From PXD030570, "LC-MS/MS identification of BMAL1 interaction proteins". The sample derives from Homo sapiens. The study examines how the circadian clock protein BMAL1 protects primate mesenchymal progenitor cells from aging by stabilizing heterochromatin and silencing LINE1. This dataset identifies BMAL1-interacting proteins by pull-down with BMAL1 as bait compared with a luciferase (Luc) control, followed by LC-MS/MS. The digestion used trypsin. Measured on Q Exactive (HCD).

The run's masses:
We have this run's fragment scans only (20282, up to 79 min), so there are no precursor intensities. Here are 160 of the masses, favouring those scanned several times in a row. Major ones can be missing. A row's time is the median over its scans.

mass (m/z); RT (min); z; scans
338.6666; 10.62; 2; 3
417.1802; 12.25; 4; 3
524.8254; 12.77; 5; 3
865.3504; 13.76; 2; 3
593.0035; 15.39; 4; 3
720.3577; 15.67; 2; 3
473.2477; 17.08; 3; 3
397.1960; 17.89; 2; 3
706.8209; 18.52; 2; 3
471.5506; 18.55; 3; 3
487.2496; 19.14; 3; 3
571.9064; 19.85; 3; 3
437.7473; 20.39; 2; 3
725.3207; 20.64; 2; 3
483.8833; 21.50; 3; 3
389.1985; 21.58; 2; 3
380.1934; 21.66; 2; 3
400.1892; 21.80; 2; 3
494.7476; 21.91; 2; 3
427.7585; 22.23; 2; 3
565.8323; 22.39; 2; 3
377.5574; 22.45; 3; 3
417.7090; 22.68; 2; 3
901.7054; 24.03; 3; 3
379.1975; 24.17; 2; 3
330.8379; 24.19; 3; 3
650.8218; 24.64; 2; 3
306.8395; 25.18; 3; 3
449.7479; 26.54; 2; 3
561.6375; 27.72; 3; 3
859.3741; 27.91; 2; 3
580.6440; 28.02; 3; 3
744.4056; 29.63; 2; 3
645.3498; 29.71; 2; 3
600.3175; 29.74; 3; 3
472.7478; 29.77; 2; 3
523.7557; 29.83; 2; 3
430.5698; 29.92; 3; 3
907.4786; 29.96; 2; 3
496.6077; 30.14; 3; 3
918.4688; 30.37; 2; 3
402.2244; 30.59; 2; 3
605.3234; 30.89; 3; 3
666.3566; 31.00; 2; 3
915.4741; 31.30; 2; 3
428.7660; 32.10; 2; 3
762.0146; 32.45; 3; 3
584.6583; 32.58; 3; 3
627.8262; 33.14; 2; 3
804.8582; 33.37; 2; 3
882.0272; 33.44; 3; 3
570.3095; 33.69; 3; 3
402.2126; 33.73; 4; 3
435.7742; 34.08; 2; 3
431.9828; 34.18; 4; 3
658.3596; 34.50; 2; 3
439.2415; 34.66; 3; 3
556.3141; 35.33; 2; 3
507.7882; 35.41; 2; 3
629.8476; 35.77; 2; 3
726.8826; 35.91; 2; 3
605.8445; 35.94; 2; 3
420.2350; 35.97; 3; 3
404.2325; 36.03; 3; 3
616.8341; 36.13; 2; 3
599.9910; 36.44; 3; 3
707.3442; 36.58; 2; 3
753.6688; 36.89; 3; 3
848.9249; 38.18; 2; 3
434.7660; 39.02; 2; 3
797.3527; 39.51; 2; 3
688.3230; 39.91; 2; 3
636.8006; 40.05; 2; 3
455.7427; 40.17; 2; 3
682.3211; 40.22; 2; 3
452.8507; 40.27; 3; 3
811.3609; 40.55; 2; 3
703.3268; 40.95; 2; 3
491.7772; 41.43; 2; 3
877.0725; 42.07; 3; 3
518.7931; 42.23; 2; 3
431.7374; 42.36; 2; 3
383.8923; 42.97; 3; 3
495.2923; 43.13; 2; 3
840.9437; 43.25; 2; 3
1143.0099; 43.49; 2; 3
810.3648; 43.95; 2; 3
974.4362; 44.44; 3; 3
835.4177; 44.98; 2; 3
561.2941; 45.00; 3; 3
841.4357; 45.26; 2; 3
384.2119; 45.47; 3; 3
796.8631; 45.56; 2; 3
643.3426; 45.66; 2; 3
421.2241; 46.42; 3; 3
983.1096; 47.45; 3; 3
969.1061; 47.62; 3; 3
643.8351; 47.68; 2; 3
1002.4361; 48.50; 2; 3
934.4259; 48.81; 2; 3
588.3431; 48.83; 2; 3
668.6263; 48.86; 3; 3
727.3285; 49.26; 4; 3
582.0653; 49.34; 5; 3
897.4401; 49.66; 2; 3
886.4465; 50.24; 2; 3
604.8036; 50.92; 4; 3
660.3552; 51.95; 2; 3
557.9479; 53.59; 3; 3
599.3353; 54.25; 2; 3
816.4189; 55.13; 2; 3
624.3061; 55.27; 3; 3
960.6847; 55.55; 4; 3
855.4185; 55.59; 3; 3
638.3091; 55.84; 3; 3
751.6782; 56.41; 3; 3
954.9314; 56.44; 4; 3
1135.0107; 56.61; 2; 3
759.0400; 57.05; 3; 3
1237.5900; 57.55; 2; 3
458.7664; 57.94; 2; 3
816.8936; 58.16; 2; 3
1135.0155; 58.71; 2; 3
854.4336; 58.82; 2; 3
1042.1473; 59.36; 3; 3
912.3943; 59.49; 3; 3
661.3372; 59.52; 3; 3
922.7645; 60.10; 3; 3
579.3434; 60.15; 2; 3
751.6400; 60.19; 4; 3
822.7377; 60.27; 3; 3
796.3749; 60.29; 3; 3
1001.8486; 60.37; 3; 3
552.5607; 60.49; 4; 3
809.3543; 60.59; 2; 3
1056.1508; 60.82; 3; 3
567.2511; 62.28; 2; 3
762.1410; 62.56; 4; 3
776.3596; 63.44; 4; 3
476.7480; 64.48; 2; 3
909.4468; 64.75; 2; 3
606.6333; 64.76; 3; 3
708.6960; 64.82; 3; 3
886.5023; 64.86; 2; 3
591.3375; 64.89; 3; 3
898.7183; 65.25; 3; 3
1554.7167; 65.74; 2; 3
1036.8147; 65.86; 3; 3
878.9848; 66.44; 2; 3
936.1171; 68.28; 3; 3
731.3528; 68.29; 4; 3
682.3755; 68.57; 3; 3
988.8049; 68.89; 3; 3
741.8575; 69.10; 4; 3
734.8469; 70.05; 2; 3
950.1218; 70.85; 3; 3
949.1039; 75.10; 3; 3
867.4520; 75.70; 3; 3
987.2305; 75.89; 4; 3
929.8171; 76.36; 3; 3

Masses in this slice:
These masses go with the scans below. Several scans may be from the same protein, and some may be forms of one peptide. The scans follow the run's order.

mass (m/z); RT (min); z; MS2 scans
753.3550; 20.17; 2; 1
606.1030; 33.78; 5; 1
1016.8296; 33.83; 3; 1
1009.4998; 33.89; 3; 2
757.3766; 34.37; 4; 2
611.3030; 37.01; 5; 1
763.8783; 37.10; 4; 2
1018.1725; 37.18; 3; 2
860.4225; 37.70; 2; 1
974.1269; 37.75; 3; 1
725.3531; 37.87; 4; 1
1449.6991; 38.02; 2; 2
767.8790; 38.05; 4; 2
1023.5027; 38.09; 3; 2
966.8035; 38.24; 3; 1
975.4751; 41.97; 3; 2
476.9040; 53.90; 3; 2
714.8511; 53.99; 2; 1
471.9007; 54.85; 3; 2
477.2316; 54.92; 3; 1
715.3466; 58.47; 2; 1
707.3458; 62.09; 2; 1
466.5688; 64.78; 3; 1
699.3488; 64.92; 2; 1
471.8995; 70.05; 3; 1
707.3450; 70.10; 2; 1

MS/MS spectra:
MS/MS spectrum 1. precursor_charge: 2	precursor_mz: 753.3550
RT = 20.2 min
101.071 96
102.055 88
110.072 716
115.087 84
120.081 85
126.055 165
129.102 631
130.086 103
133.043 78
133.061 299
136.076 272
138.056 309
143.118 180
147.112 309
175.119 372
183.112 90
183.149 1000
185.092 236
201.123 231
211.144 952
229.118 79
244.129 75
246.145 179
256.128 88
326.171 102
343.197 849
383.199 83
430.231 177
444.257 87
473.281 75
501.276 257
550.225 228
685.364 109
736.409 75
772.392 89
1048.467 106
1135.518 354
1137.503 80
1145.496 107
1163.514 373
Top candidate: IRGSSPSSC(cam)GSSPLN (almost certain, 99%)
Source protein: Basic helix-loop-helix ARNT-like protein 1 (BMAL1, O00327)
Explained peaks: C(cam) immonium = 133.043, y1 = 133.061, y2-NH3 = 229.118, y2 = 246.145, y3-NH3 = 326.171, y3 = 343.197, y4 = 430.231, a5 = 473.281, b5 = 501.276, b7 = 685.364, b8 = 772.392, a12 = 1135.518, b12-H2O = 1145.496, b12 = 1163.514

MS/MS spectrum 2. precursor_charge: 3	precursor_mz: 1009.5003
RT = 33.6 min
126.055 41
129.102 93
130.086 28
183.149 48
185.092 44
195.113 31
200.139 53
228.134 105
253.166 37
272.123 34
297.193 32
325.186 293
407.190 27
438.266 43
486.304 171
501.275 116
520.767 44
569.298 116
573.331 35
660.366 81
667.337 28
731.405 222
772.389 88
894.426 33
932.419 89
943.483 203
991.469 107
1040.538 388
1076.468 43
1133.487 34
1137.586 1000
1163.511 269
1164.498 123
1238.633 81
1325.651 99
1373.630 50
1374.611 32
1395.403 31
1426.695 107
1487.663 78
Compared with scan 1, this peptide measures about 1520.78 Da heavier. Recurring here: scan 1's b5, b8 and b12.
Top candidate: IRGSSPSSC(cam)GSSPLNITSTPPPDASSPGGKK (almost certain, 99%)
Source protein: Basic helix-loop-helix ARNT-like protein 1 (BMAL1, O00327)
Explained peaks: y1-H2O = 129.102, y1-NH3 = 130.086, internal SP = 185.092, internal PP = 195.113, internal LN-CO = 200.139, internal LN = 228.134, b2-NH3 = 253.166, internal SSP = 272.123, internal PLN = 325.186, internal PPPD = 407.190, internal PLNI = 438.266, y5 = 486.304, b5 = 501.275, y11(2+) = 520.767, y12(2+) = 569.298, y6 = 573.331, y7 = 660.366, b7-H2O = 667.337, y8 = 731.405, b8 = 772.389, b9 = 932.419, y10 = 943.483, y11 = 1040.538, b11 = 1076.468, y12 = 1137.586, b12 = 1163.511, y13 = 1238.633, y14 = 1325.651, b14 = 1373.630, y15 = 1426.695, b15 = 1487.663

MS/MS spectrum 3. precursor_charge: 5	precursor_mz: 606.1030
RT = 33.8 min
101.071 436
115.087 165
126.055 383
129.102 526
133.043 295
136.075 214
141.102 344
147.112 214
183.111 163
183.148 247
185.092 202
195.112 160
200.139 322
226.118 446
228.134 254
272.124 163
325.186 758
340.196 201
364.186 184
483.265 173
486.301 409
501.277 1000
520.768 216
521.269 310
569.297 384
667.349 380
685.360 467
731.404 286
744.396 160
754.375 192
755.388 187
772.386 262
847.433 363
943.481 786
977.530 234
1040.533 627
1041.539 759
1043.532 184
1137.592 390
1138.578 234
The same neutral mass as scan 2, at another charge and at about the same time. Shared peaks include scan 2's b8, y5, y8, y10, y11, y11(2+), y12 and y12(2+).
Top candidate: IRGSSPSSC(cam)GSSPLNITSTPPPDASSPGGKK (highly likely, 90%)
Source protein: Basic helix-loop-helix ARNT-like protein 1 (BMAL1, O00327)
Explained peaks: y1-H2O = 129.102, C(cam) immonium = 133.043, y1 = 147.112, internal SP = 185.092, internal PP = 195.112, internal LN-CO = 200.139, internal LN = 228.134, internal SSP = 272.124, internal PLN = 325.186, internal PGGK = 340.196, b5-H2O = 483.265, y5 = 486.301, b5 = 501.277, y11(2+) = 520.768, y12(2+) = 569.297, b7-H2O = 667.349, b7 = 685.360, y8 = 731.404, a8 = 744.396, b8-H2O = 754.375, b8 = 772.386, y10 = 943.481, y11 = 1040.533, y11 M+1 = 1041.539, y12 = 1137.592

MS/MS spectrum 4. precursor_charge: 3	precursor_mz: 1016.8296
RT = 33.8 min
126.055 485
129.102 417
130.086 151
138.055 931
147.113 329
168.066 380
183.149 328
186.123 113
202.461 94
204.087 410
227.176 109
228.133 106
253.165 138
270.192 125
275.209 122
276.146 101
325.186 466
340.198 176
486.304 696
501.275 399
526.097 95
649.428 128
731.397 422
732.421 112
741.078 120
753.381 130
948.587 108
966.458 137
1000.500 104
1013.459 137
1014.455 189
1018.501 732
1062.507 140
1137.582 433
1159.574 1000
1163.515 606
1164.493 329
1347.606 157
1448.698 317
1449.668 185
Top candidate: IRGSSPSSC(cam)GSSPLNITSTPPPDASSPGGKK, carrying a sodium ion in place of a proton (+21.982 Da) at an undetermined site (about even, 40%)
Source protein: Basic helix-loop-helix ARNT-like protein 1 (BMAL1, O00327), if the peptide is right
Explained peaks: y1-H2O = 129.102, y1-NH3 = 130.086, y1 = 147.113, b2-NH3 = 253.165, b2 = 270.192, y2 = 275.209, internal PLN = 325.186, internal PGGK = 340.198, y5 = 486.304, b5 = 501.275, y8 = 731.397, y11 = 1062.507, y12 = 1159.574, b12 = 1163.515, y15 = 1448.698

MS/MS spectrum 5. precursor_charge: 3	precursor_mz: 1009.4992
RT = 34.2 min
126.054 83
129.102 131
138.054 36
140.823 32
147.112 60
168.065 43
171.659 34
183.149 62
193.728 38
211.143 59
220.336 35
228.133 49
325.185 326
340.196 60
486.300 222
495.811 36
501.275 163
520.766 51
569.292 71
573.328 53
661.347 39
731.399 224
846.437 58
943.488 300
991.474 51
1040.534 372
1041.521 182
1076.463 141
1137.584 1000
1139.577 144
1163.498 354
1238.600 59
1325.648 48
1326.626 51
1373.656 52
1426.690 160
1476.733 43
Same neutral mass as scan 3, in a different charge state and at about the same time. Recurring here: scan 3's y1, y5, y8, y10, y11, y11(2+), y12 and y12(2+).
Top candidate: IRGSSPSSC(cam)GSSPLNITSTPPPDASSPGGKK (highly likely, 90%)
Source protein: Basic helix-loop-helix ARNT-like protein 1 (BMAL1, O00327)
Explained peaks: y1-H2O = 129.102, y1 = 147.112, internal PL-CO = 183.149, internal PL = 211.143, internal LN = 228.133, internal PLN = 325.185, internal PGGK = 340.196, y5 = 486.300, b5 = 501.275, y11(2+) = 520.766, y12(2+) = 569.292, y6 = 573.328, y8 = 731.399, y9 = 846.437, y10 = 943.488, y11 = 1040.534, b11 = 1076.463, y12 = 1137.584, b12 = 1163.498, y14 = 1325.648, b14 = 1373.656, y15 = 1426.690

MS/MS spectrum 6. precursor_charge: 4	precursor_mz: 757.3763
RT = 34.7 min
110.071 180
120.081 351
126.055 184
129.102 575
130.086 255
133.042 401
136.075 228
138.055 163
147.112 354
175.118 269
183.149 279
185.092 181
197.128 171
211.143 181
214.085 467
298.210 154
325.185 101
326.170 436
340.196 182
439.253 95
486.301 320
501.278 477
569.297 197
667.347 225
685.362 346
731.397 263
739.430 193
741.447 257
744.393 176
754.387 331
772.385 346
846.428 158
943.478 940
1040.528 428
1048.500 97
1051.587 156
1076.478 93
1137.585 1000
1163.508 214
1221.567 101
The same neutral mass as scan 5, in a different charge state. Recurring here: that scan's y1, y5, y8, y9, y10, y11, y12 and y12(2+).
Top candidate: IRGSSPSSC(cam)GSSPLNITSTPPPDASSPGGKK (highly likely, 90%)
Source protein: Basic helix-loop-helix ARNT-like protein 1 (BMAL1, O00327)
Explained peaks: y1-H2O = 129.102, y1-NH3 = 130.086, C(cam) immonium = 133.042, y1 = 147.112, internal PL-CO = 183.149, internal SP = 185.092, internal PL = 211.143, internal PLN = 325.185, internal PGGK = 340.196, y5 = 486.301, b5 = 501.278, y12(2+) = 569.297, b7-H2O = 667.347, b7 = 685.362, y8 = 731.397, a8 = 744.393, b8-H2O = 754.387, b8 = 772.385, y9 = 846.428, y10 = 943.478, y11 = 1040.528, b11 = 1076.478, y12 = 1137.585, b12 = 1163.508

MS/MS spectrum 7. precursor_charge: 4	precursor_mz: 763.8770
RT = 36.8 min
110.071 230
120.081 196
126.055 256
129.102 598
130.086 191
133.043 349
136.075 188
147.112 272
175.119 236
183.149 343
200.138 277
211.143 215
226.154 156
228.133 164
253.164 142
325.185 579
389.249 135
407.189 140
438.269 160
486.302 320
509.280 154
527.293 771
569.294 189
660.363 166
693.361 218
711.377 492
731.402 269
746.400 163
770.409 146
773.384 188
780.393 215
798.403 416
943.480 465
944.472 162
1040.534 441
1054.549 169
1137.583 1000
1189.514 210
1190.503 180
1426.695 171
Top candidate: (+26)-IRGSSPSSC(cam)GSSPLNITSTPPPDASSPGGKK (about even, 40%)
Source protein: Basic helix-loop-helix ARNT-like protein 1 (BMAL1, O00327), if the peptide is right
Explained peaks: y1-H2O = 129.102, y1-NH3 = 130.086, C(cam) immonium = 133.043, y1 = 147.112, internal PL-CO = 183.149, internal LN-CO = 200.138, internal PL = 211.143, internal LN = 228.133, internal PLN = 325.185, y4 = 389.249, internal PPPD = 407.189, internal PLNI = 438.269, y5 = 486.302, b5-H2O = 509.280, b5 = 527.293, y12(2+) = 569.294, y7 = 660.363, b7-H2O = 693.361, b7 = 711.377, y8 = 731.402, y16(2+) = 770.409, b8-H2O = 780.393, b8 = 798.403, y10 = 943.480, y11 = 1040.534, y12 = 1137.583, b12 = 1189.514, y15 = 1426.695

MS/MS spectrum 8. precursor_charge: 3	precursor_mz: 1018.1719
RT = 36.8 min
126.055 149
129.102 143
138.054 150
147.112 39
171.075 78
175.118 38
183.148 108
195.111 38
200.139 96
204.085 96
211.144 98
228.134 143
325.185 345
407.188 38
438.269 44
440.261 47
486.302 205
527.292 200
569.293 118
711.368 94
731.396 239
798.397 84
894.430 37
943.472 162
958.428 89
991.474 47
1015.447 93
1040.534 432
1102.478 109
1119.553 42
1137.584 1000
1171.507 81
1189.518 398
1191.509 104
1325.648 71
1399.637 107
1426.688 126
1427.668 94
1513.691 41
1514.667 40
Relative to scan 2, this peptide measures about 26.01 Da heavier. Shared peaks include that scan's y5, y8, y10, y11, y12, y12(2+), y14 and y15. Shifted by that mass: that scan's b5 to 527.292, b8 to 798.397, b9 to 958.428, b11 to 1102.478, b12 to 1189.518.
Top candidate: (+26)-IRGSSPSSC(cam)GSSPLNITSTPPPDASSPGGKK (highly likely, 85%)
Source protein: Basic helix-loop-helix ARNT-like protein 1 (BMAL1, O00327)
Explained peaks: y1-H2O = 129.102, y1 = 147.112, internal PL-CO = 183.148, internal PP = 195.111, internal PL = 211.144, internal PLN = 325.185, internal PPPD = 407.188, internal PLNI = 438.269, b4 = 440.261, y5 = 486.302, b5 = 527.292, y12(2+) = 569.293, b7 = 711.368, y8 = 731.396, b8 = 798.397, y10 = 943.472, b9 = 958.428, b10 = 1015.447, y11 = 1040.534, b11 = 1102.478, y23-NH3(2+) = 1119.553, y12 = 1137.584, b12-H2O = 1171.507, b12 = 1189.518, y14 = 1325.648, b14 = 1399.637, y15 = 1426.688, b15 = 1513.691

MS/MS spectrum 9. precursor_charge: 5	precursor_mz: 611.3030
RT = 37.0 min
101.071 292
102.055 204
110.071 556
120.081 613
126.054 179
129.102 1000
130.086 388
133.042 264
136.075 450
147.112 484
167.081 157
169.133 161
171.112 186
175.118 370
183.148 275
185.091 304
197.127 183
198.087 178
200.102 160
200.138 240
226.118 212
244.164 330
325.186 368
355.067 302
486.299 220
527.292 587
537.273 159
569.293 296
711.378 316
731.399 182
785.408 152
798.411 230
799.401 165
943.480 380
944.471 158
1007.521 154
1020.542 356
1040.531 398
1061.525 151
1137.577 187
Top candidate: (+26)-IRGSSPSSC(cam)GSSPLNITSTPPPDASSPGGKK (about even, 40%)
Source protein: Basic helix-loop-helix ARNT-like protein 1 (BMAL1, O00327), if the peptide is right
Explained peaks: y1-H2O = 129.102, y1-NH3 = 130.086, C(cam) immonium = 133.042, y1 = 147.112, internal PLN = 325.186, y5 = 486.299, b5 = 527.292, y12(2+) = 569.293, b7 = 711.378, y8 = 731.399, b8 = 798.411, y10 = 943.480, y11 = 1040.531, y12 = 1137.577

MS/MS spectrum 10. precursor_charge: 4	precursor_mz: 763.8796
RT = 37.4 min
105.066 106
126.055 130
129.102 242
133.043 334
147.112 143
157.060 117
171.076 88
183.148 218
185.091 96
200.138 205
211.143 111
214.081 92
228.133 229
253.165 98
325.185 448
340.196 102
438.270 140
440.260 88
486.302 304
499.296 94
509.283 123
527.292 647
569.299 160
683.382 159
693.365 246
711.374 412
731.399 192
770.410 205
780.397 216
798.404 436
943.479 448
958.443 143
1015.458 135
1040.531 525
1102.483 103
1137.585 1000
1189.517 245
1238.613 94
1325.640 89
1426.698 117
The same neutral mass as scan 8, in a different charge state. Recurring here: scan 8's y1, y5, y8, y10, y11, y12, y12(2+) and y15.
Top candidate: (+26)-IRGSSPSSC(cam)GSSPLNITSTPPPDASSPGGKK (highly likely, 90%)
Source protein: Basic helix-loop-helix ARNT-like protein 1 (BMAL1, O00327)
Explained peaks: y1-H2O = 129.102, C(cam) immonium = 133.043, y1 = 147.112, internal PL-CO = 183.148, internal SP = 185.091, internal LN-CO = 200.138, internal PL = 211.143, internal LN = 228.133, internal PLN = 325.185, internal PGGK = 340.196, internal PLNI = 438.270, b4 = 440.260, y5 = 486.302, a5 = 499.296, b5-H2O = 509.283, b5 = 527.292, y12(2+) = 569.299, a7 = 683.382, b7-H2O = 693.365, b7 = 711.374, y8 = 731.399, y16(2+) = 770.410, b8-H2O = 780.397, b8 = 798.404, y10 = 943.479, b9 = 958.443, b10 = 1015.458, y11 = 1040.531, b11 = 1102.483, y12 = 1137.585, b12 = 1189.517, y13 = 1238.613, y15 = 1426.698

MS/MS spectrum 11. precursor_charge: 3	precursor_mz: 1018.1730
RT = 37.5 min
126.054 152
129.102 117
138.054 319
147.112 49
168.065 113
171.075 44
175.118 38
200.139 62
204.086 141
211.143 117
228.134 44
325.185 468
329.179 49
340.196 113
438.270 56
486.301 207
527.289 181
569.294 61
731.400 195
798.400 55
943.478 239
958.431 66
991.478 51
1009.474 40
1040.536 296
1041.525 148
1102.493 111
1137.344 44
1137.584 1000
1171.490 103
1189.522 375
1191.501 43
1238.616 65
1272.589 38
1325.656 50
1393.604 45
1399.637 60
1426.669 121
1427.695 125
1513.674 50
Top candidate: (+26)-IRGSSPSSC(cam)GSSPLNITSTPPPDASSPGGKK (less likely, 35%)
Source protein: Basic helix-loop-helix ARNT-like protein 1 (BMAL1, O00327), if the peptide is right
Explained peaks: y1-H2O = 129.102, y1 = 147.112, internal LN-CO = 200.139, internal PL = 211.143, internal LN = 228.134, internal PLN = 325.185, internal NIT = 329.179, internal PGGK = 340.196, internal PLNI = 438.270, y5 = 486.301, b5 = 527.289, y12(2+) = 569.294, y8 = 731.400, b8 = 798.400, y10 = 943.478, b9 = 958.431, y11 = 1040.536, b11 = 1102.493, y12 = 1137.584, b12-H2O = 1171.490, b12 = 1189.522, y13 = 1238.616, y14 = 1325.656, b14 = 1399.637, b15 = 1513.674

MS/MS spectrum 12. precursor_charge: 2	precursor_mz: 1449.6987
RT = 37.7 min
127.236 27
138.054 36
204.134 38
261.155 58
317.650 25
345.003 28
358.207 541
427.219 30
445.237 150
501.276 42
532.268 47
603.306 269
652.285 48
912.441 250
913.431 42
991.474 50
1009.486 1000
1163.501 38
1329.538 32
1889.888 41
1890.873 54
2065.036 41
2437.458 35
Compared with scan 5, the neutral mass is about 128.09 Da lighter. Shared peaks include scan 5's b5 and b12. Moved by the same mass: scan 5's y5 to 358.207 (y4 here), y6 to 445.237 (y5 here), y8 to 603.306 (y7 here), y11 to 912.441 (y10 here), y12 to 1009.486 (y11 here).
Top candidate: IRGSSPSSC(cam)GSSPLNITSTPPPDASSPGGK (highly likely, 90%)
Source protein: Basic helix-loop-helix ARNT-like protein 1 (BMAL1, O00327)
Explained peaks: y2 = 204.134, y3 = 261.155, y4 = 358.207, y5 = 445.237, b5 = 501.276, y6 = 532.268, y7 = 603.306, y10 = 912.441, y11-H2O = 991.474, y11 = 1009.486, b12 = 1163.501, b19 = 1889.888

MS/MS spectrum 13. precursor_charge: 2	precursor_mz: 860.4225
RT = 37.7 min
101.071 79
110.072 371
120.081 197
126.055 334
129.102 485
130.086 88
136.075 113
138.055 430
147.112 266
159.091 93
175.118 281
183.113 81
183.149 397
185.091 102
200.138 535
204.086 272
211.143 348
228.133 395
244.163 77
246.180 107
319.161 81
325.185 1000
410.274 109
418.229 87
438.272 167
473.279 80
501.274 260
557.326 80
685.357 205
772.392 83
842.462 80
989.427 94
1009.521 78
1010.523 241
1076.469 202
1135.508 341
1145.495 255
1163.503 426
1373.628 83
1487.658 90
Compared with scan 1, the neutral mass is about 214.13 Da heavier. The peaks in common include scan 1's b5, b7, b8 and b12. Moved by the same mass: that scan's y3 to 557.326 (y5 here).
Top candidate: IRGSSPSSC(cam)GSSPLNIT (highly likely, 90%)
Source protein: Basic helix-loop-helix ARNT-like protein 1 (BMAL1, O00327)
Explained peaks: a5 = 473.279, b5 = 501.274, y5 = 557.326, b7 = 685.357, b8 = 772.392, b11 = 1076.469, a12 = 1135.508, b12-H2O = 1145.495, b12 = 1163.503, b14 = 1373.628

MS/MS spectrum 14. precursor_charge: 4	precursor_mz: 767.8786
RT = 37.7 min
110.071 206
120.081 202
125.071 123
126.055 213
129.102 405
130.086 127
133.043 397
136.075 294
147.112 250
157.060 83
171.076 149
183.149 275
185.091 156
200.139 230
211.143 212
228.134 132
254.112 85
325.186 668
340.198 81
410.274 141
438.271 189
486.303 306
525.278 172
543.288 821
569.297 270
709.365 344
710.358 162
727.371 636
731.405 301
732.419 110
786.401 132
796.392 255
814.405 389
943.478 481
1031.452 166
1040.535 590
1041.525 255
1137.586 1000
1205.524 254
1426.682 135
Top candidate: (ac)-IRGSSPSSC(cam)GSSPLNITSTPPPDASSPGGKK (about even, 40%)
Source protein: Basic helix-loop-helix ARNT-like protein 1 (BMAL1, O00327), if the peptide is right
Explained peaks: y1-H2O = 129.102, y1-NH3 = 130.086, C(cam) immonium = 133.043, y1 = 147.112, internal PL-CO = 183.149, internal SP = 185.091, internal LN-CO = 200.139, internal PL = 211.143, internal LN = 228.134, internal PLN = 325.186, internal PGGK = 340.198, internal PLNI = 438.271, y5 = 486.303, b5-H2O = 525.278, b5 = 543.288, y12(2+) = 569.297, b7-H2O = 709.365, b7 = 727.371, y8 = 731.405, b8-H2O = 796.392, b8 = 814.405, y10 = 943.478, b10 = 1031.452, y11 = 1040.535, y12 = 1137.586, b12 = 1205.524

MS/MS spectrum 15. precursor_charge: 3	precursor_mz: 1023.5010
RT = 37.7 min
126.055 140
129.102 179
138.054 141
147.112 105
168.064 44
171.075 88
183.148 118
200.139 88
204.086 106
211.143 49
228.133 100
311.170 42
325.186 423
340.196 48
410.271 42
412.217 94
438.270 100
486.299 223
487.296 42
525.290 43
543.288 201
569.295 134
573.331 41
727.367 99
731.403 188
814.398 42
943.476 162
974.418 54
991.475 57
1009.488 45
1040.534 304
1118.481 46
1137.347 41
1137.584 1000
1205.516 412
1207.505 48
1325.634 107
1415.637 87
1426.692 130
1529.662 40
Relative to scan 2, the neutral mass is about 42.00 Da heavier. The peaks in common include scan 2's y5, y6, y8, y10, y11, y12, y12(2+) and y15. Shifted by that mass: that scan's b5 to 543.288, b8 to 814.398, b9 to 974.418, b11 to 1118.481, b12 to 1205.516.
Top candidate: (ac)-IRGSSPSSC(cam)GSSPLNITSTPPPDASSPGGKK (more likely than not, 80%)
Source protein: Basic helix-loop-helix ARNT-like protein 1 (BMAL1, O00327), if the peptide is right
Explained peaks: y1-H2O = 129.102, y1 = 147.112, internal PL-CO = 183.148, internal LN-CO = 200.139, internal PL = 211.143, internal LN = 228.133, internal PLN = 325.186, internal PGGK = 340.196, internal SPLN = 412.217, internal PLNI = 438.270, y5 = 486.299, b5 = 543.288, y12(2+) = 569.295, y6 = 573.331, b7 = 727.367, y8 = 731.403, b8 = 814.398, y10 = 943.476, b9 = 974.418, y11 = 1040.534, b11 = 1118.481, y12 = 1137.584, b12 = 1205.516, b14 = 1415.637, y15 = 1426.692

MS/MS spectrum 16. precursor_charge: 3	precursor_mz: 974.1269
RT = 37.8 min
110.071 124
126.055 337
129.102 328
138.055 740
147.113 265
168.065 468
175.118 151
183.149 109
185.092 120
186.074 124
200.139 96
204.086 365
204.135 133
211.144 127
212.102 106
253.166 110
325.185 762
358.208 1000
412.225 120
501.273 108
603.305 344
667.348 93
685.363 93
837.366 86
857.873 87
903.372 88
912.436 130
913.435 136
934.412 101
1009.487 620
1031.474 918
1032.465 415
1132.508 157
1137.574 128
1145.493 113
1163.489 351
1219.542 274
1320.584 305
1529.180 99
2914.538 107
Top candidate: IRGSSPSSC(cam)GSSPLNITSTPPPDASSPGGK plus a sodium ion in place of a proton (+21.982 Da), site not determined (about even, 40%)
Source protein: Basic helix-loop-helix ARNT-like protein 1 (BMAL1, O00327), if the peptide is right
Explained peaks: y1-H2O = 129.102, y1 = 147.113, internal PL-CO = 183.149, internal SP = 185.092, y2 = 204.135, internal PL = 211.144, internal PGG = 212.102, b2-NH3 = 253.166, internal PLN = 325.185, y4 = 358.208, b5 = 501.273, y7 = 603.305, b7-H2O = 667.348, b7 = 685.363, y9 = 837.366, y10 = 934.412, y11 = 1031.474, y12 = 1132.508, b12-H2O = 1145.493, b12 = 1163.489, y13 = 1219.542, y14 = 1320.584

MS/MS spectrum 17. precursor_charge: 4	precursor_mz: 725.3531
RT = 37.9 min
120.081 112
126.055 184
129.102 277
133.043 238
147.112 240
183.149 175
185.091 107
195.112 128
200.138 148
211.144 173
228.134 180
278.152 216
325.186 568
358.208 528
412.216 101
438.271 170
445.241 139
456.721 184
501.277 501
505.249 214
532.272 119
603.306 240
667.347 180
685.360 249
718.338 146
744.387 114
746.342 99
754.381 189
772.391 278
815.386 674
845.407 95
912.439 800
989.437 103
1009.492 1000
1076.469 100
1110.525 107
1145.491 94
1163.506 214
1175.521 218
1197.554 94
Same neutral mass as scan 12, in a different charge state and at about the same time. The peaks in common include that scan's b5, b12, y4, y5, y6, y7, y10 and y11.
Top candidate: IRGSSPSSC(cam)GSSPLNITSTPPPDASSPGGK (almost certain, 99%)
Source protein: Basic helix-loop-helix ARNT-like protein 1 (BMAL1, O00327)
Explained peaks: y1-H2O = 129.102, C(cam) immonium = 133.043, y1 = 147.112, internal PL-CO = 183.149, internal SP = 185.091, internal PP = 195.112, internal LN-CO = 200.138, internal PL = 211.144, internal LN = 228.134, internal PLN = 325.186, y4 = 358.208, internal SPLN = 412.216, internal PLNI = 438.271, y5 = 445.241, y10(2+) = 456.721, b5 = 501.277, y11(2+) = 505.249, y6 = 532.272, y7 = 603.306, b7-H2O = 667.347, b7 = 685.360, y8 = 718.338, b8-H2O = 754.381, b8 = 772.391, y9 = 815.386, y10 = 912.439, b10 = 989.437, y11 = 1009.492, b11 = 1076.469, y12 = 1110.525, b12-H2O = 1145.491, b12 = 1163.506, y13 = 1197.554

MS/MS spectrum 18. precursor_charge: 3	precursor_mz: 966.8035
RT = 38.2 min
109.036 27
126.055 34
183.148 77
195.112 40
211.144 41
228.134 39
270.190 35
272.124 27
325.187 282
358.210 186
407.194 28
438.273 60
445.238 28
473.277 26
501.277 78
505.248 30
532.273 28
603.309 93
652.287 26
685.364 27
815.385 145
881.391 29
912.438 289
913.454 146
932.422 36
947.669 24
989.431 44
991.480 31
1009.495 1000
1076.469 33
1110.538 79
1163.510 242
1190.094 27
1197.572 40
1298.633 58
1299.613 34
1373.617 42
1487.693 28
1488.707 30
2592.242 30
Same neutral mass as scan 17, in a different charge state and at about the same time. Recurring here: that scan's y6, y7, y9, y10, y11, y11(2+), y12 and y13.
Top candidate: IRGSSPSSC(cam)GSSPLNITSTPPPDASSPGGK (almost certain, 99%)
Source protein: Basic helix-loop-helix ARNT-like protein 1 (BMAL1, O00327)
Explained peaks: internal PL-CO = 183.148, internal PP = 195.112, internal PL = 211.144, internal LN = 228.134, b2 = 270.190, internal SSP = 272.124, internal PLN = 325.187, y4 = 358.210, internal PPPD = 407.194, internal PLNI = 438.273, y5 = 445.238, b5 = 501.277, y11(2+) = 505.248, y6 = 532.273, y7 = 603.309, b7 = 685.364, y9 = 815.385, y10 = 912.438, b9 = 932.422, b10 = 989.431, y11-H2O = 991.480, y11 = 1009.495, b11 = 1076.469, y12 = 1110.538, b12 = 1163.510, y13 = 1197.572, y14 = 1298.633, b15 = 1487.693, b15 M+1 = 1488.707

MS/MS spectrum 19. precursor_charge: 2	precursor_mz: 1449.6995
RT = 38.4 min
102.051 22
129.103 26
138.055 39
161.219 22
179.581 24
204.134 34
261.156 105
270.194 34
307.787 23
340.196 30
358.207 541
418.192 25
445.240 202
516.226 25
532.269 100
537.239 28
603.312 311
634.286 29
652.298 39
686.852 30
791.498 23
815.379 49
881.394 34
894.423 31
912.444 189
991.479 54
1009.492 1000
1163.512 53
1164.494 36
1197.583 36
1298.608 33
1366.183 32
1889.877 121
The same neutral mass as scan 17, at another charge and at about the same time. Shared peaks include scan 17's b12, y4, y5, y6, y7, y9, y10 and y11.
Top candidate: IRGSSPSSC(cam)GSSPLNITSTPPPDASSPGGK (highly likely, 90%)
Source protein: Basic helix-loop-helix ARNT-like protein 1 (BMAL1, O00327)
Explained peaks: y1-H2O = 129.103, y2 = 204.134, y3 = 261.156, b2 = 270.194, y4-H2O = 340.196, y4 = 358.207, y5 = 445.240, y6 = 532.269, y7 = 603.312, y9 = 815.379, y10-H2O = 894.423, y10 = 912.444, y11-H2O = 991.479, y11 = 1009.492, b12 = 1163.512, y13 = 1197.583, y14 = 1298.608, b19 = 1889.877

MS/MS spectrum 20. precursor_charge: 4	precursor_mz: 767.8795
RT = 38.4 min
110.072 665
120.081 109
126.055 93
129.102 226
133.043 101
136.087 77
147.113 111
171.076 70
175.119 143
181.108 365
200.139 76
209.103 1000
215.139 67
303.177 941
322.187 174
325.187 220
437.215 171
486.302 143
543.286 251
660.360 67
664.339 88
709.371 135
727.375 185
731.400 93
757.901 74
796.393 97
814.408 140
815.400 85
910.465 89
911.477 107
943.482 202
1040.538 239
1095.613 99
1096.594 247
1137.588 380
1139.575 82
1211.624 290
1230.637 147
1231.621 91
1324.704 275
Top candidate: (ac)-IRGSSPSSC(cam)GSSPLNITSTPPPDASSPGGKK (less likely, 35%)
Source protein: Basic helix-loop-helix ARNT-like protein 1 (BMAL1, O00327), if the peptide is right
Explained peaks: y1-H2O = 129.102, C(cam) immonium = 133.043, y1 = 147.113, internal PLN = 325.187, y5 = 486.302, b5 = 543.286, y7 = 660.360, b7-H2O = 709.371, b7 = 727.375, y8 = 731.400, b8-H2O = 796.393, b8 = 814.408, y10 = 943.482, y11 = 1040.538, y12 = 1137.588

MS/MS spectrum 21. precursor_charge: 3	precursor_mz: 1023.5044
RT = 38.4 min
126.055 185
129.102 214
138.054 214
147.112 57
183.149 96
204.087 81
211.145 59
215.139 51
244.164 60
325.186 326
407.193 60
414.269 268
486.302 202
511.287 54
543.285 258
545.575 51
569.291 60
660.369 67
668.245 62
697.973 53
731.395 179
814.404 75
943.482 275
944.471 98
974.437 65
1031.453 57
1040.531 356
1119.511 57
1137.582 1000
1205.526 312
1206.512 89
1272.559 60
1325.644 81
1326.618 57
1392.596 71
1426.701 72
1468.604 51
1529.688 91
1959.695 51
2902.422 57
Compared with scan 2, the neutral mass is about 42.01 Da heavier. Shared peaks include scan 2's y7, y8, y10, y11, y12, y12(2+), y14 and y15. Shifted by that mass: that scan's b5 to 543.285, b8 to 814.404, b9 to 974.437, b12 to 1205.526, b15 to 1529.688.
Top candidate: (ac)-IRGSSPSSC(cam)GSSPLNITSTPPPDASSPGGKK (more likely than not, 80%)
Source protein: Basic helix-loop-helix ARNT-like protein 1 (BMAL1, O00327), if the peptide is right
Explained peaks: y1-H2O = 129.102, y1 = 147.112, internal PL-CO = 183.149, internal PL = 211.145, internal IT = 215.139, internal PLN = 325.186, internal PPPD = 407.193, y5 = 486.302, b5 = 543.285, y12(2+) = 569.291, y7 = 660.369, y8 = 731.395, b8 = 814.404, y10 = 943.482, b9 = 974.437, b10 = 1031.453, y11 = 1040.531, y12 = 1137.582, b12 = 1205.526, y14 = 1325.644, y15 = 1426.701, b15 = 1529.688

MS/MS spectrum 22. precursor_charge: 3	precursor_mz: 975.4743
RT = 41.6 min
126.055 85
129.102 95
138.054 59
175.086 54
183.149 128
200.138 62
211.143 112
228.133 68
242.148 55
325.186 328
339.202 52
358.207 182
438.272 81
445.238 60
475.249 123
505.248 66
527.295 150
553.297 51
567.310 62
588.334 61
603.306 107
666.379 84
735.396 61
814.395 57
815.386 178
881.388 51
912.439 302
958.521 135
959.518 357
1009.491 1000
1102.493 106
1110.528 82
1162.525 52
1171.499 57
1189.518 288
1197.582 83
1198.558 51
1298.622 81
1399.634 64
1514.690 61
Top candidate: (+26)-IRGSSPSSC(cam)GSSPLNITSTPPPDASSPGGK (less likely, 35%)
Source protein: Basic helix-loop-helix ARNT-like protein 1 (BMAL1, O00327), if the peptide is right
Explained peaks: y1-H2O = 129.102, internal PL-CO = 183.149, internal LN-CO = 200.138, internal PL = 211.143, internal LN = 228.133, internal PLN = 325.186, y4 = 358.207, internal PLNI = 438.272, y5 = 445.238, y11(2+) = 505.248, b5 = 527.295, y7 = 603.306, y9 = 815.386, y10 = 912.439, y11 = 1009.491, b11 = 1102.493, y12 = 1110.528, b12-H2O = 1171.499, b12 = 1189.518, y13 = 1197.582, y14 = 1298.622

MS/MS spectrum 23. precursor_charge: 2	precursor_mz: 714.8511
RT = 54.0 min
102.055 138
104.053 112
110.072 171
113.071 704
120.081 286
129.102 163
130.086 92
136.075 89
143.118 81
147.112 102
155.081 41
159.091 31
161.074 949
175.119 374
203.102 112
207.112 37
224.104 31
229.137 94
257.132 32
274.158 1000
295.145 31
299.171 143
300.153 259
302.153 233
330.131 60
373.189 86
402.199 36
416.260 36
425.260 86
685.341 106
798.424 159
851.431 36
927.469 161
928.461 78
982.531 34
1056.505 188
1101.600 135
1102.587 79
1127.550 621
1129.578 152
Top candidate: (cam)-MIAEEIMEIHR (about even, 55%) or M(cam)IAEEIMEIHR (less likely, 5%)
The doubt is over which residue is modified.
Source protein: Basic helix-loop-helix ARNT-like protein 1 (BMAL1, O00327), if the peptide is right
Explained peaks, assuming the first: E immonium = 102.055, M immonium = 104.053, H immonium = 110.072, a1 = 161.074, y1 = 175.119, a2 = 274.158, b2 = 302.153, internal AEE = 330.131, b3 = 373.189, y3 = 425.260, y5 = 685.341, y6 = 798.424, y7 = 927.469, y8 = 1056.505, y9 = 1127.550

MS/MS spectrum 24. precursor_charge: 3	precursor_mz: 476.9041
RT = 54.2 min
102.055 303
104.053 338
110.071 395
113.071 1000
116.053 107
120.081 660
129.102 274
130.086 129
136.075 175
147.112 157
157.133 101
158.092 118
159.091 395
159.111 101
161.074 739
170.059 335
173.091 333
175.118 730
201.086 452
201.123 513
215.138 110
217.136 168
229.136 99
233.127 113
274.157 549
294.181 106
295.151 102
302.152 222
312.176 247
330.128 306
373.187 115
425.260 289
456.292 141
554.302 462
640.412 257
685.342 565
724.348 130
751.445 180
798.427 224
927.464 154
Top candidate: (cam)-MIAEEIMEIHR (more likely than not, 65%)
Source protein: Basic helix-loop-helix ARNT-like protein 1 (BMAL1, O00327), if the peptide is right
Explained peaks: E immonium = 102.055, M immonium = 104.053, H immonium = 110.071, y1-NH3 = 158.092, a1 = 161.074, internal AE-CO = 173.091, y1 = 175.118, internal AE = 201.086, a2 = 274.157, y2-NH3 = 295.151, b2 = 302.152, y2 = 312.176, internal AEE = 330.128, b3 = 373.187, y3 = 425.260, y4 = 554.302, y5 = 685.342, y6 = 798.427, y7 = 927.464

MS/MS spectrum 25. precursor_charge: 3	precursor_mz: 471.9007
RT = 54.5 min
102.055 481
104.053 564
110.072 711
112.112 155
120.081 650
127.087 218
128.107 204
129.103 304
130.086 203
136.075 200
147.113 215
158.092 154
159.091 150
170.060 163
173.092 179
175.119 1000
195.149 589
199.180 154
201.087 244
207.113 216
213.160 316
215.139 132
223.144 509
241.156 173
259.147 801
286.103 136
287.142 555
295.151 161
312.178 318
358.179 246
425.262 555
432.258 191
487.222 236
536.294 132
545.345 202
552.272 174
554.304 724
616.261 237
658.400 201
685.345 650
Top candidate: (+26)-M(ox)IAEEIMEIHR (highly likely, 85%)
Source protein: Basic helix-loop-helix ARNT-like protein 1 (BMAL1, O00327)
Explained peaks: E immonium = 102.055, M immonium = 104.053, H immonium = 110.072, y1-NH3 = 158.092, internal AE-CO = 173.092, y1 = 175.119, internal AE = 201.087, b2-CH4SO = 223.144, a2 = 259.147, b2 = 287.142, y2-NH3 = 295.151, y2 = 312.178, b3 = 358.179, y3 = 425.262, b4 = 487.222, y4-H2O = 536.294, y4 = 554.304, b5 = 616.261, y5 = 685.345

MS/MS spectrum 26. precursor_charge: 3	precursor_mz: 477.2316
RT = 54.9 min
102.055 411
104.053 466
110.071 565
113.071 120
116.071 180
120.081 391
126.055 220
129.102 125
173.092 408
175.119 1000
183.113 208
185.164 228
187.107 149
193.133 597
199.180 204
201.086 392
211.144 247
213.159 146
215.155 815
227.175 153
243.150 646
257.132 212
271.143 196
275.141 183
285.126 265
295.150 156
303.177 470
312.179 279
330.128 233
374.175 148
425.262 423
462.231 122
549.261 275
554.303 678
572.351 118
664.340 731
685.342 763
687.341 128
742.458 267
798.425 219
Compared with scan 25, the neutral mass is about 15.99 Da heavier. Shared peaks include that scan's y1, y2, y3, y4 and y5. Moved by the same mass: that scan's b3 to 374.175.
Top candidate: (ac)-M(ox)IAEEIMEIHR (highly likely, 85%)
Source protein: Basic helix-loop-helix ARNT-like protein 1 (BMAL1, O00327)
Explained peaks: E immonium = 102.055, M immonium = 104.053, H immonium = 110.071, y1 = 175.119, a2 = 275.141, b2-H2O = 285.126, y2-NH3 = 295.150, y2 = 312.179, internal AEE = 330.128, b3 = 374.175, y3 = 425.262, y4 = 554.303, y5 = 685.342, y6 = 798.425

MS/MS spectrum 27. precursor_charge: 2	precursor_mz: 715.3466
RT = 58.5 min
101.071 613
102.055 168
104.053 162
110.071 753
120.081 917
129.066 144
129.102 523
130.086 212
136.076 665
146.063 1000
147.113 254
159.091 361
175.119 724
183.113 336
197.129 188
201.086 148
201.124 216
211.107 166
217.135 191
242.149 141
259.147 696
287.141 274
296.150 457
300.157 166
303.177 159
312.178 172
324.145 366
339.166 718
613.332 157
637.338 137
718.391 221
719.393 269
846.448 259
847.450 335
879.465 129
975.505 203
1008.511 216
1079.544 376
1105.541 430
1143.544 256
Top candidate: HWPFMVVNDAGR as its M+1 isotope (about even, 40%)
Source protein: Heat shock cognate 71 kDa protein (HSPA8, P11142), if the peptide is right
Explained peaks: M immonium = 104.053, H immonium = 110.071, F immonium = 120.081, W immonium = 159.091, y1 = 175.119, a2 = 296.150, y3 = 303.177, b2 = 324.145, y10 = 1105.541

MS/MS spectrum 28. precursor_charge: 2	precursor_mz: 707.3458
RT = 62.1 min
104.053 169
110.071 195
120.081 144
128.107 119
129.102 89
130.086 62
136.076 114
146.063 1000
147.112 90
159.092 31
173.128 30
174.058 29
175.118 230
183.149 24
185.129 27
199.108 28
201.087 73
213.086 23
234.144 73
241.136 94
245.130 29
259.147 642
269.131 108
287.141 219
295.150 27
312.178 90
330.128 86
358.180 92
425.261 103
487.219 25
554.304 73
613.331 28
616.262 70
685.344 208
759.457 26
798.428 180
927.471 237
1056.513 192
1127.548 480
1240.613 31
Against scan 26, the neutral mass is about 16.00 Da lighter. Shared peaks include that scan's y1, y2, y3, y4, y5 and y6. Moved by the same mass: scan 26's b3 to 358.180.
Top candidate: (ac)-MIAEEIMEIHR (more likely than not, 80%)
Source protein: Basic helix-loop-helix ARNT-like protein 1 (BMAL1, O00327), if the peptide is right
Explained peaks: M immonium = 104.053, H immonium = 110.071, a1 = 146.063, b1 = 174.058, y1 = 175.118, internal IA = 185.129, internal AE = 201.087, internal IM = 245.130, a2 = 259.147, b2-H2O = 269.131, b2 = 287.141, y2-NH3 = 295.150, y2 = 312.178, internal AEE = 330.128, b3 = 358.180, y3 = 425.261, b4 = 487.219, y4 = 554.304, b5 = 616.262, y5 = 685.344, y6 = 798.428, y7 = 927.471, y8 = 1056.513, y9 = 1127.548

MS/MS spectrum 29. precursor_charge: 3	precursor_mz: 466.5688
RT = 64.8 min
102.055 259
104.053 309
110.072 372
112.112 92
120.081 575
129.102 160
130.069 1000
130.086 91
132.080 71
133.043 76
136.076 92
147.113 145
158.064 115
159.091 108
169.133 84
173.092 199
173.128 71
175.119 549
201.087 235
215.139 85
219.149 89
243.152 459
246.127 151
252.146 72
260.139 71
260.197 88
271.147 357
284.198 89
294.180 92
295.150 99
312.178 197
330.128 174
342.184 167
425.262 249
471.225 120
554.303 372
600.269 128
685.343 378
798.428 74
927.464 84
Against scan 25, this peptide measures about 16.00 Da lighter. Recurring here: scan 25's y1, y2, y3, y4 and y5. Moved by the same mass: scan 25's b2 to 271.147, b3 to 342.184, b4 to 471.225, b5 to 600.269.
Top candidate: (+26)-MIAEEIMEIHR (highly likely, 90%)
Source protein: Basic helix-loop-helix ARNT-like protein 1 (BMAL1, O00327)
Explained peaks: E immonium = 102.055, M immonium = 104.053, H immonium = 110.072, a1 = 130.069, b1 = 158.064, internal AE-CO = 173.092, y1 = 175.119, internal AE = 201.087, a2 = 243.152, b2 = 271.147, y2-NH3 = 295.150, y2 = 312.178, internal AEE = 330.128, b3 = 342.184, y3 = 425.262, b4 = 471.225, y4 = 554.303, b5 = 600.269, y5 = 685.343, y6 = 798.428, y7 = 927.464

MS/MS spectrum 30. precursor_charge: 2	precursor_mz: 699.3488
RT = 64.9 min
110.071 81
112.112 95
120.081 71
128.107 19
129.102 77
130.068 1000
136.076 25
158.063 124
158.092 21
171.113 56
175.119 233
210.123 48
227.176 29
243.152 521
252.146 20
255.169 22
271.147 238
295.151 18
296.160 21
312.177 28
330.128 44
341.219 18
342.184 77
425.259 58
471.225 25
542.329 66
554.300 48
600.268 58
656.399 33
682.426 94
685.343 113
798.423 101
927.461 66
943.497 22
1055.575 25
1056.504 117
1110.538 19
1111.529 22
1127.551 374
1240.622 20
Same neutral mass as scan 29, at another charge and at about the same time. Shared peaks include that scan's b5, y1, y2, y3, y4, y5, y6 and y7.
Top candidate: (+26)-MIAEEIMEIHR (highly likely, 85%)
Source protein: Basic helix-loop-helix ARNT-like protein 1 (BMAL1, O00327)
Explained peaks: H immonium = 110.071, a1 = 130.068, b1 = 158.063, y1-NH3 = 158.092, y1 = 175.119, a2 = 243.152, b2 = 271.147, y2-NH3 = 295.151, y2 = 312.177, internal AEE = 330.128, b3 = 342.184, y3 = 425.259, b4 = 471.225, y4 = 554.300, b5 = 600.268, y5 = 685.343, y6 = 798.423, y7 = 927.461, y8 = 1056.504, y9 = 1127.551, y10 = 1240.622

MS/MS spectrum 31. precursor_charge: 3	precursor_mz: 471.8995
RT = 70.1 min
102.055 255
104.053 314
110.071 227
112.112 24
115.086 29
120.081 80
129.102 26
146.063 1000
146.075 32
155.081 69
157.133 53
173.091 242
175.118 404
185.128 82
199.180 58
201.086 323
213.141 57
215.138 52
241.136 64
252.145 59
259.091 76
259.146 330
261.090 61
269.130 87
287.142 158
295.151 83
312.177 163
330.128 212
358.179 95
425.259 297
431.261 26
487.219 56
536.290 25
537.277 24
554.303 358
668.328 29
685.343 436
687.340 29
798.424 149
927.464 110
Relative to scan 26, this peptide measures about 16.00 Da lighter. The peaks in common include that scan's y1, y2, y3, y4, y5 and y6. Moved by the same mass: that scan's b3 to 358.179.
Top candidate: (ac)-MIAEEIMEIHR (highly likely, 85%)
Source protein: Basic helix-loop-helix ARNT-like protein 1 (BMAL1, O00327)
Explained peaks: E immonium = 102.055, M immonium = 104.053, H immonium = 110.071, a1 = 146.063, internal IA-CO = 157.133, internal AE-CO = 173.091, y1 = 175.118, internal IA = 185.128, internal AE = 201.086, internal EE = 259.091, a2 = 259.146, internal ME = 261.090, b2-H2O = 269.130, b2 = 287.142, y2-NH3 = 295.151, y2 = 312.177, internal AEE = 330.128, b3 = 358.179, y3 = 425.259, b4 = 487.219, y4-H2O = 536.290, y4-NH3 = 537.277, y4 = 554.303, y5 = 685.343, y6 = 798.424, y7 = 927.464

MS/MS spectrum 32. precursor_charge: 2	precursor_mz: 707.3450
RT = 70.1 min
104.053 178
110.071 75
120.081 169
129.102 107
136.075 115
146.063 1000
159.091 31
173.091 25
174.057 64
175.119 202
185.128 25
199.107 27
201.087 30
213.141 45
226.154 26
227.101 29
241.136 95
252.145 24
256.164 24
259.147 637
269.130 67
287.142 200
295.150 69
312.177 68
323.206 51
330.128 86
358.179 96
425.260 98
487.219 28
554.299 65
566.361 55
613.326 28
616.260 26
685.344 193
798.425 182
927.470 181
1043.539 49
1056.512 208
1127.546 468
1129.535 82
The same neutral mass as scan 31, at another charge and at about the same time. The peaks in common include scan 31's b4, y1, y2, y3, y4, y5, y6 and y7.
Top candidate: (ac)-MIAEEIMEIHR (more likely than not, 80%)
Source protein: Basic helix-loop-helix ARNT-like protein 1 (BMAL1, O00327), if the peptide is right
Explained peaks: M immonium = 104.053, H immonium = 110.071, a1 = 146.063, internal AE-CO = 173.091, b1 = 174.057, y1 = 175.119, internal IA = 185.128, internal AE = 201.087, a2 = 259.147, b2-H2O = 269.130, b2 = 287.142, y2-NH3 = 295.150, y2 = 312.177, internal AEE = 330.128, b3 = 358.179, y3 = 425.260, b4 = 487.219, y4 = 554.299, b5 = 616.260, y5 = 685.344, y6 = 798.425, y7 = 927.470, y8 = 1056.512, y9 = 1127.546

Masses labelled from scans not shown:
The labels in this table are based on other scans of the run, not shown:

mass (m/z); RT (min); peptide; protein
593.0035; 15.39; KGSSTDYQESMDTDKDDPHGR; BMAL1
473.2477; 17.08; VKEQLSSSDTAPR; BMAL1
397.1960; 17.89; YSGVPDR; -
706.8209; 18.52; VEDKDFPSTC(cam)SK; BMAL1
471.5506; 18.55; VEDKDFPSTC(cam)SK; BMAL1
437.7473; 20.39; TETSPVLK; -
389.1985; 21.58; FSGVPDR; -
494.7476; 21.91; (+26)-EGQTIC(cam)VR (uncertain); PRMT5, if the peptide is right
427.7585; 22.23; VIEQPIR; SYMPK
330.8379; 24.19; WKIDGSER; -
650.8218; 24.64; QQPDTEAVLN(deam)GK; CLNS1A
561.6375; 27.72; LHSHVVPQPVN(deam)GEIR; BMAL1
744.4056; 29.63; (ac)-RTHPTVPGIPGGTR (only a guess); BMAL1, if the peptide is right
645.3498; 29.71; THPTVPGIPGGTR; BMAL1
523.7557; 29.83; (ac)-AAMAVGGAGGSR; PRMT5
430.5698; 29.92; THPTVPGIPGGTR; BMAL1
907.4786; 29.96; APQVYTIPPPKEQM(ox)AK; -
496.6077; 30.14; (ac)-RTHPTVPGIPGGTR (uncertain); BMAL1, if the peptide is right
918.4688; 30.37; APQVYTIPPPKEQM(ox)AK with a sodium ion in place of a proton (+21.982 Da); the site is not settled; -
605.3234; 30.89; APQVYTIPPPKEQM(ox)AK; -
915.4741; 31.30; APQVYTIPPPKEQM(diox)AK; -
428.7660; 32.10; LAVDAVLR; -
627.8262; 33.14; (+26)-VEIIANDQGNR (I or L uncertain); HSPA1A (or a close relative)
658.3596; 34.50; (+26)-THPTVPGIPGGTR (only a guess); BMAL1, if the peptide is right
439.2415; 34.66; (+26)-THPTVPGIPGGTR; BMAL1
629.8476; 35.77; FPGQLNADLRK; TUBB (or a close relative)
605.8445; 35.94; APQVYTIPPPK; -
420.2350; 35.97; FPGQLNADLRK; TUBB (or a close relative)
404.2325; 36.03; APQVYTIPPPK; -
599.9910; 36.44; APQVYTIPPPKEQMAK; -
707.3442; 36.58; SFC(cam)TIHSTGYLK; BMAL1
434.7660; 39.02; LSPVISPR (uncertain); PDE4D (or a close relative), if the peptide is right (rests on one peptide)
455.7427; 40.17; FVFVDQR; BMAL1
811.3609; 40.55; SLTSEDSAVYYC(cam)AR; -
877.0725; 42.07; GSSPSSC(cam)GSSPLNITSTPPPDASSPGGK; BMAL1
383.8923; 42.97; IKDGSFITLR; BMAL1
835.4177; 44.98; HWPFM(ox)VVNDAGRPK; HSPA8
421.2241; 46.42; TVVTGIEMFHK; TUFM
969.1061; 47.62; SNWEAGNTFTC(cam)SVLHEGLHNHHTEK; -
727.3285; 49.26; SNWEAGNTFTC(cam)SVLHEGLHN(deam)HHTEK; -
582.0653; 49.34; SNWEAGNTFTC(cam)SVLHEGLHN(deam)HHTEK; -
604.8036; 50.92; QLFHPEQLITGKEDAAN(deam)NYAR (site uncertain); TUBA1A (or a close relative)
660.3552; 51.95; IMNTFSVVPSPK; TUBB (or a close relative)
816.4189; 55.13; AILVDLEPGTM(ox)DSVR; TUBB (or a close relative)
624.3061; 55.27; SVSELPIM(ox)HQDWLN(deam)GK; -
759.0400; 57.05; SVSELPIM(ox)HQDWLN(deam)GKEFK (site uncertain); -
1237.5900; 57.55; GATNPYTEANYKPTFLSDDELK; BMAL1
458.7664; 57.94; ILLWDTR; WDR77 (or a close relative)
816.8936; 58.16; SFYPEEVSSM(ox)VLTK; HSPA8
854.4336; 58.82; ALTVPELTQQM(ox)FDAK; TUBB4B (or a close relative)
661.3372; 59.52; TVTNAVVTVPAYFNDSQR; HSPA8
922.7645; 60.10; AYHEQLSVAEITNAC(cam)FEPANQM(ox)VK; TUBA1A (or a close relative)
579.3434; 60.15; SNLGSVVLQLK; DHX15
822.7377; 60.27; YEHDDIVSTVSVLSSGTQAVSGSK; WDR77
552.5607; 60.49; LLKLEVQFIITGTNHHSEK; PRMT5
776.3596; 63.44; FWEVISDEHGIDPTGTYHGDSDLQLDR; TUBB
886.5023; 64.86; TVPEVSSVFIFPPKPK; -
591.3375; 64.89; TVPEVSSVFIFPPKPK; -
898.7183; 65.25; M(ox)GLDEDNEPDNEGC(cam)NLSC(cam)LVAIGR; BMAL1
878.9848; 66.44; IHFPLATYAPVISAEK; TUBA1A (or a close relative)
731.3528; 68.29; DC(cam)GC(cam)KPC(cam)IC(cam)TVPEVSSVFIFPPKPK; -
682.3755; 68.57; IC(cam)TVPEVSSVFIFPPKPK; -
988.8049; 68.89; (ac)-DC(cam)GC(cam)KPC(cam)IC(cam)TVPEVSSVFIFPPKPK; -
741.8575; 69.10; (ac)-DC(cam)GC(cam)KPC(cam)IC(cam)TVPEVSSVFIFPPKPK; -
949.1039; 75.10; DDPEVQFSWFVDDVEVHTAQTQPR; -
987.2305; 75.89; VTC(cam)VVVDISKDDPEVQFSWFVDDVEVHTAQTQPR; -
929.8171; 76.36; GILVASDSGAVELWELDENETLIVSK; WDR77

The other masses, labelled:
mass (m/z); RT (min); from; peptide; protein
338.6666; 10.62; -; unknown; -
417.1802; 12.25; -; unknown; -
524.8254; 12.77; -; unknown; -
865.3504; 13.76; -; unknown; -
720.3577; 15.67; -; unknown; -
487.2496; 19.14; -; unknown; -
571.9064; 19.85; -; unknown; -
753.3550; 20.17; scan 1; IRGSSPSSC(cam)GSSPLN; BMAL1
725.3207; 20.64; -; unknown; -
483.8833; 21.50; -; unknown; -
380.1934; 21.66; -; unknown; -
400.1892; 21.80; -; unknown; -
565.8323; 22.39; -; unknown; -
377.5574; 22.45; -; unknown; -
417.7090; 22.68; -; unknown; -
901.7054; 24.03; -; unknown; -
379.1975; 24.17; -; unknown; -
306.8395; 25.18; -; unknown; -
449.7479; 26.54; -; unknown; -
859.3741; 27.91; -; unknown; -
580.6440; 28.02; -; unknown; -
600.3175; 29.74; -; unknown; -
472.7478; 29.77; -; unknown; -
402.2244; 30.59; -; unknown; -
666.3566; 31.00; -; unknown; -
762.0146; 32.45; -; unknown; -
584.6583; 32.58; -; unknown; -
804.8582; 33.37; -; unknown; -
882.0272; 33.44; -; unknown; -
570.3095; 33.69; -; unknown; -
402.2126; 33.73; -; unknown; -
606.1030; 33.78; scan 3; IRGSSPSSC(cam)GSSPLNITSTPPPDASSPGGKK; BMAL1
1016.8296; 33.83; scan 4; IRGSSPSSC(cam)GSSPLNITSTPPPDASSPGGKK and a sodium ion in place of a proton (+21.982 Da), position not fixed by the fragments (only a guess); BMAL1, if the peptide is right
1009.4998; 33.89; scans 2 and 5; IRGSSPSSC(cam)GSSPLNITSTPPPDASSPGGKK; BMAL1
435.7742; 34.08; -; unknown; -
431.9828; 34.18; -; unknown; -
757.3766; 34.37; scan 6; IRGSSPSSC(cam)GSSPLNITSTPPPDASSPGGKK; BMAL1
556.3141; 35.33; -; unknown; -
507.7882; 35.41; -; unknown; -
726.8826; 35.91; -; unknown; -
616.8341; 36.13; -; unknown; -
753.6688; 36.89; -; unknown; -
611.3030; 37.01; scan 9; (+26)-IRGSSPSSC(cam)GSSPLNITSTPPPDASSPGGKK (only a guess); BMAL1, if the peptide is right
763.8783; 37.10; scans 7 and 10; (+26)-IRGSSPSSC(cam)GSSPLNITSTPPPDASSPGGKK; BMAL1
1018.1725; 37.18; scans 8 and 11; (+26)-IRGSSPSSC(cam)GSSPLNITSTPPPDASSPGGKK; BMAL1
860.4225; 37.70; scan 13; IRGSSPSSC(cam)GSSPLNIT; BMAL1
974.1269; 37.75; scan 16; IRGSSPSSC(cam)GSSPLNITSTPPPDASSPGGK + a sodium ion in place of a proton (+21.982 Da) (site open) (only a guess); BMAL1, if the peptide is right
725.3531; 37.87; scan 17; IRGSSPSSC(cam)GSSPLNITSTPPPDASSPGGK; BMAL1
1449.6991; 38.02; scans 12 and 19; IRGSSPSSC(cam)GSSPLNITSTPPPDASSPGGK; BMAL1
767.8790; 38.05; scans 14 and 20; (ac)-IRGSSPSSC(cam)GSSPLNITSTPPPDASSPGGKK (only a guess); BMAL1, if the peptide is right
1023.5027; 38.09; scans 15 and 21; (ac)-IRGSSPSSC(cam)GSSPLNITSTPPPDASSPGGKK (uncertain); BMAL1, if the peptide is right
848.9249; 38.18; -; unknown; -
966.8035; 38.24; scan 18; IRGSSPSSC(cam)GSSPLNITSTPPPDASSPGGK; BMAL1
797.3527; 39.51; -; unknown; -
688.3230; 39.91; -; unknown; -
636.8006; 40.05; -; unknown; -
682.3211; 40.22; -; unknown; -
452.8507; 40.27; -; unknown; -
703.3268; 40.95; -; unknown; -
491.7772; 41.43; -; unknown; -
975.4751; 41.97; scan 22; (+26)-IRGSSPSSC(cam)GSSPLNITSTPPPDASSPGGK (only a guess); BMAL1, if the peptide is right
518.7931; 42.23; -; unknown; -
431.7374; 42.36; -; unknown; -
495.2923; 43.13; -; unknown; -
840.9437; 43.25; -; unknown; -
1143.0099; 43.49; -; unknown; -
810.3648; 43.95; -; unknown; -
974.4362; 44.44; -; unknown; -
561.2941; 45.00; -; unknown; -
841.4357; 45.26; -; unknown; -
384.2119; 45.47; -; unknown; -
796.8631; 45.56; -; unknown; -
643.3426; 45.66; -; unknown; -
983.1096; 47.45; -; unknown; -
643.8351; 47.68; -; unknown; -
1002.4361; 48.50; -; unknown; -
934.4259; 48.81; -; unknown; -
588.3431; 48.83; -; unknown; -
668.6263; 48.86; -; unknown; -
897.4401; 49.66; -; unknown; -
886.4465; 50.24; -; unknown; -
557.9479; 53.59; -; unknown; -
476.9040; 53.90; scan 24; (cam)-MIAEEIMEIHR (uncertain); BMAL1, if the peptide is right
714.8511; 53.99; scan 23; (cam)-MIAEEIMEIHR (uncertain); BMAL1, if the peptide is right
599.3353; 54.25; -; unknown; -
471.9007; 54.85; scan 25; (+26)-M(ox)IAEEIMEIHR; BMAL1
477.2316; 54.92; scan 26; (ac)-M(ox)IAEEIMEIHR; BMAL1
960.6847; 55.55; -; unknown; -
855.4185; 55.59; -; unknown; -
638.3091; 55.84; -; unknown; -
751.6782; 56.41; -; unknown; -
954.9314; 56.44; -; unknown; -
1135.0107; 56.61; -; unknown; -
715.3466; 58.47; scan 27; HWPFMVVNDAGR as its M+1 isotope (only a guess); HSPA8, if the peptide is right
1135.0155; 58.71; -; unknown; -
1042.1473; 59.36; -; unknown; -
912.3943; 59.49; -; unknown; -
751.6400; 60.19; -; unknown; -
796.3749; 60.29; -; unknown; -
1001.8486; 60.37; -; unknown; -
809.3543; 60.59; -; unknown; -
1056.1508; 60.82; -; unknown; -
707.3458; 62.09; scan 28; (ac)-MIAEEIMEIHR (uncertain); BMAL1, if the peptide is right
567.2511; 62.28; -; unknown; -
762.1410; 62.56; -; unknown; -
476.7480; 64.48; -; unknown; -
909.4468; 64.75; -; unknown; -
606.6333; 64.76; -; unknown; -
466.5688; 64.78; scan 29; (+26)-MIAEEIMEIHR; BMAL1
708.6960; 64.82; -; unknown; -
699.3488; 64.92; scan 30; (+26)-MIAEEIMEIHR; BMAL1
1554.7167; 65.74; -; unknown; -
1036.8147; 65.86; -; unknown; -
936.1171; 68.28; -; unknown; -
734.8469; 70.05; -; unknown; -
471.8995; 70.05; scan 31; (ac)-MIAEEIMEIHR; BMAL1
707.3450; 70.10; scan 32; (ac)-MIAEEIMEIHR (uncertain); BMAL1, if the peptide is right
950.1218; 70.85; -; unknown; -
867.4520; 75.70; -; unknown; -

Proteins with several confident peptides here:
- Scans 1, 2, 3, 5, 6, 8, 10, 12, 13, 17, 18, 19, 25, 26, 29, 30 and 31: 5 peptides of Basic helix-loop-helix ARNT-like protein 1 (BMAL1, O00327). These scans cover residues 498-539 of its 626 residues. Scans 4, 7, 9, 11, 14, 15, 16, 20, 21, 22, 23, 24, 28 and 32 may belong here too.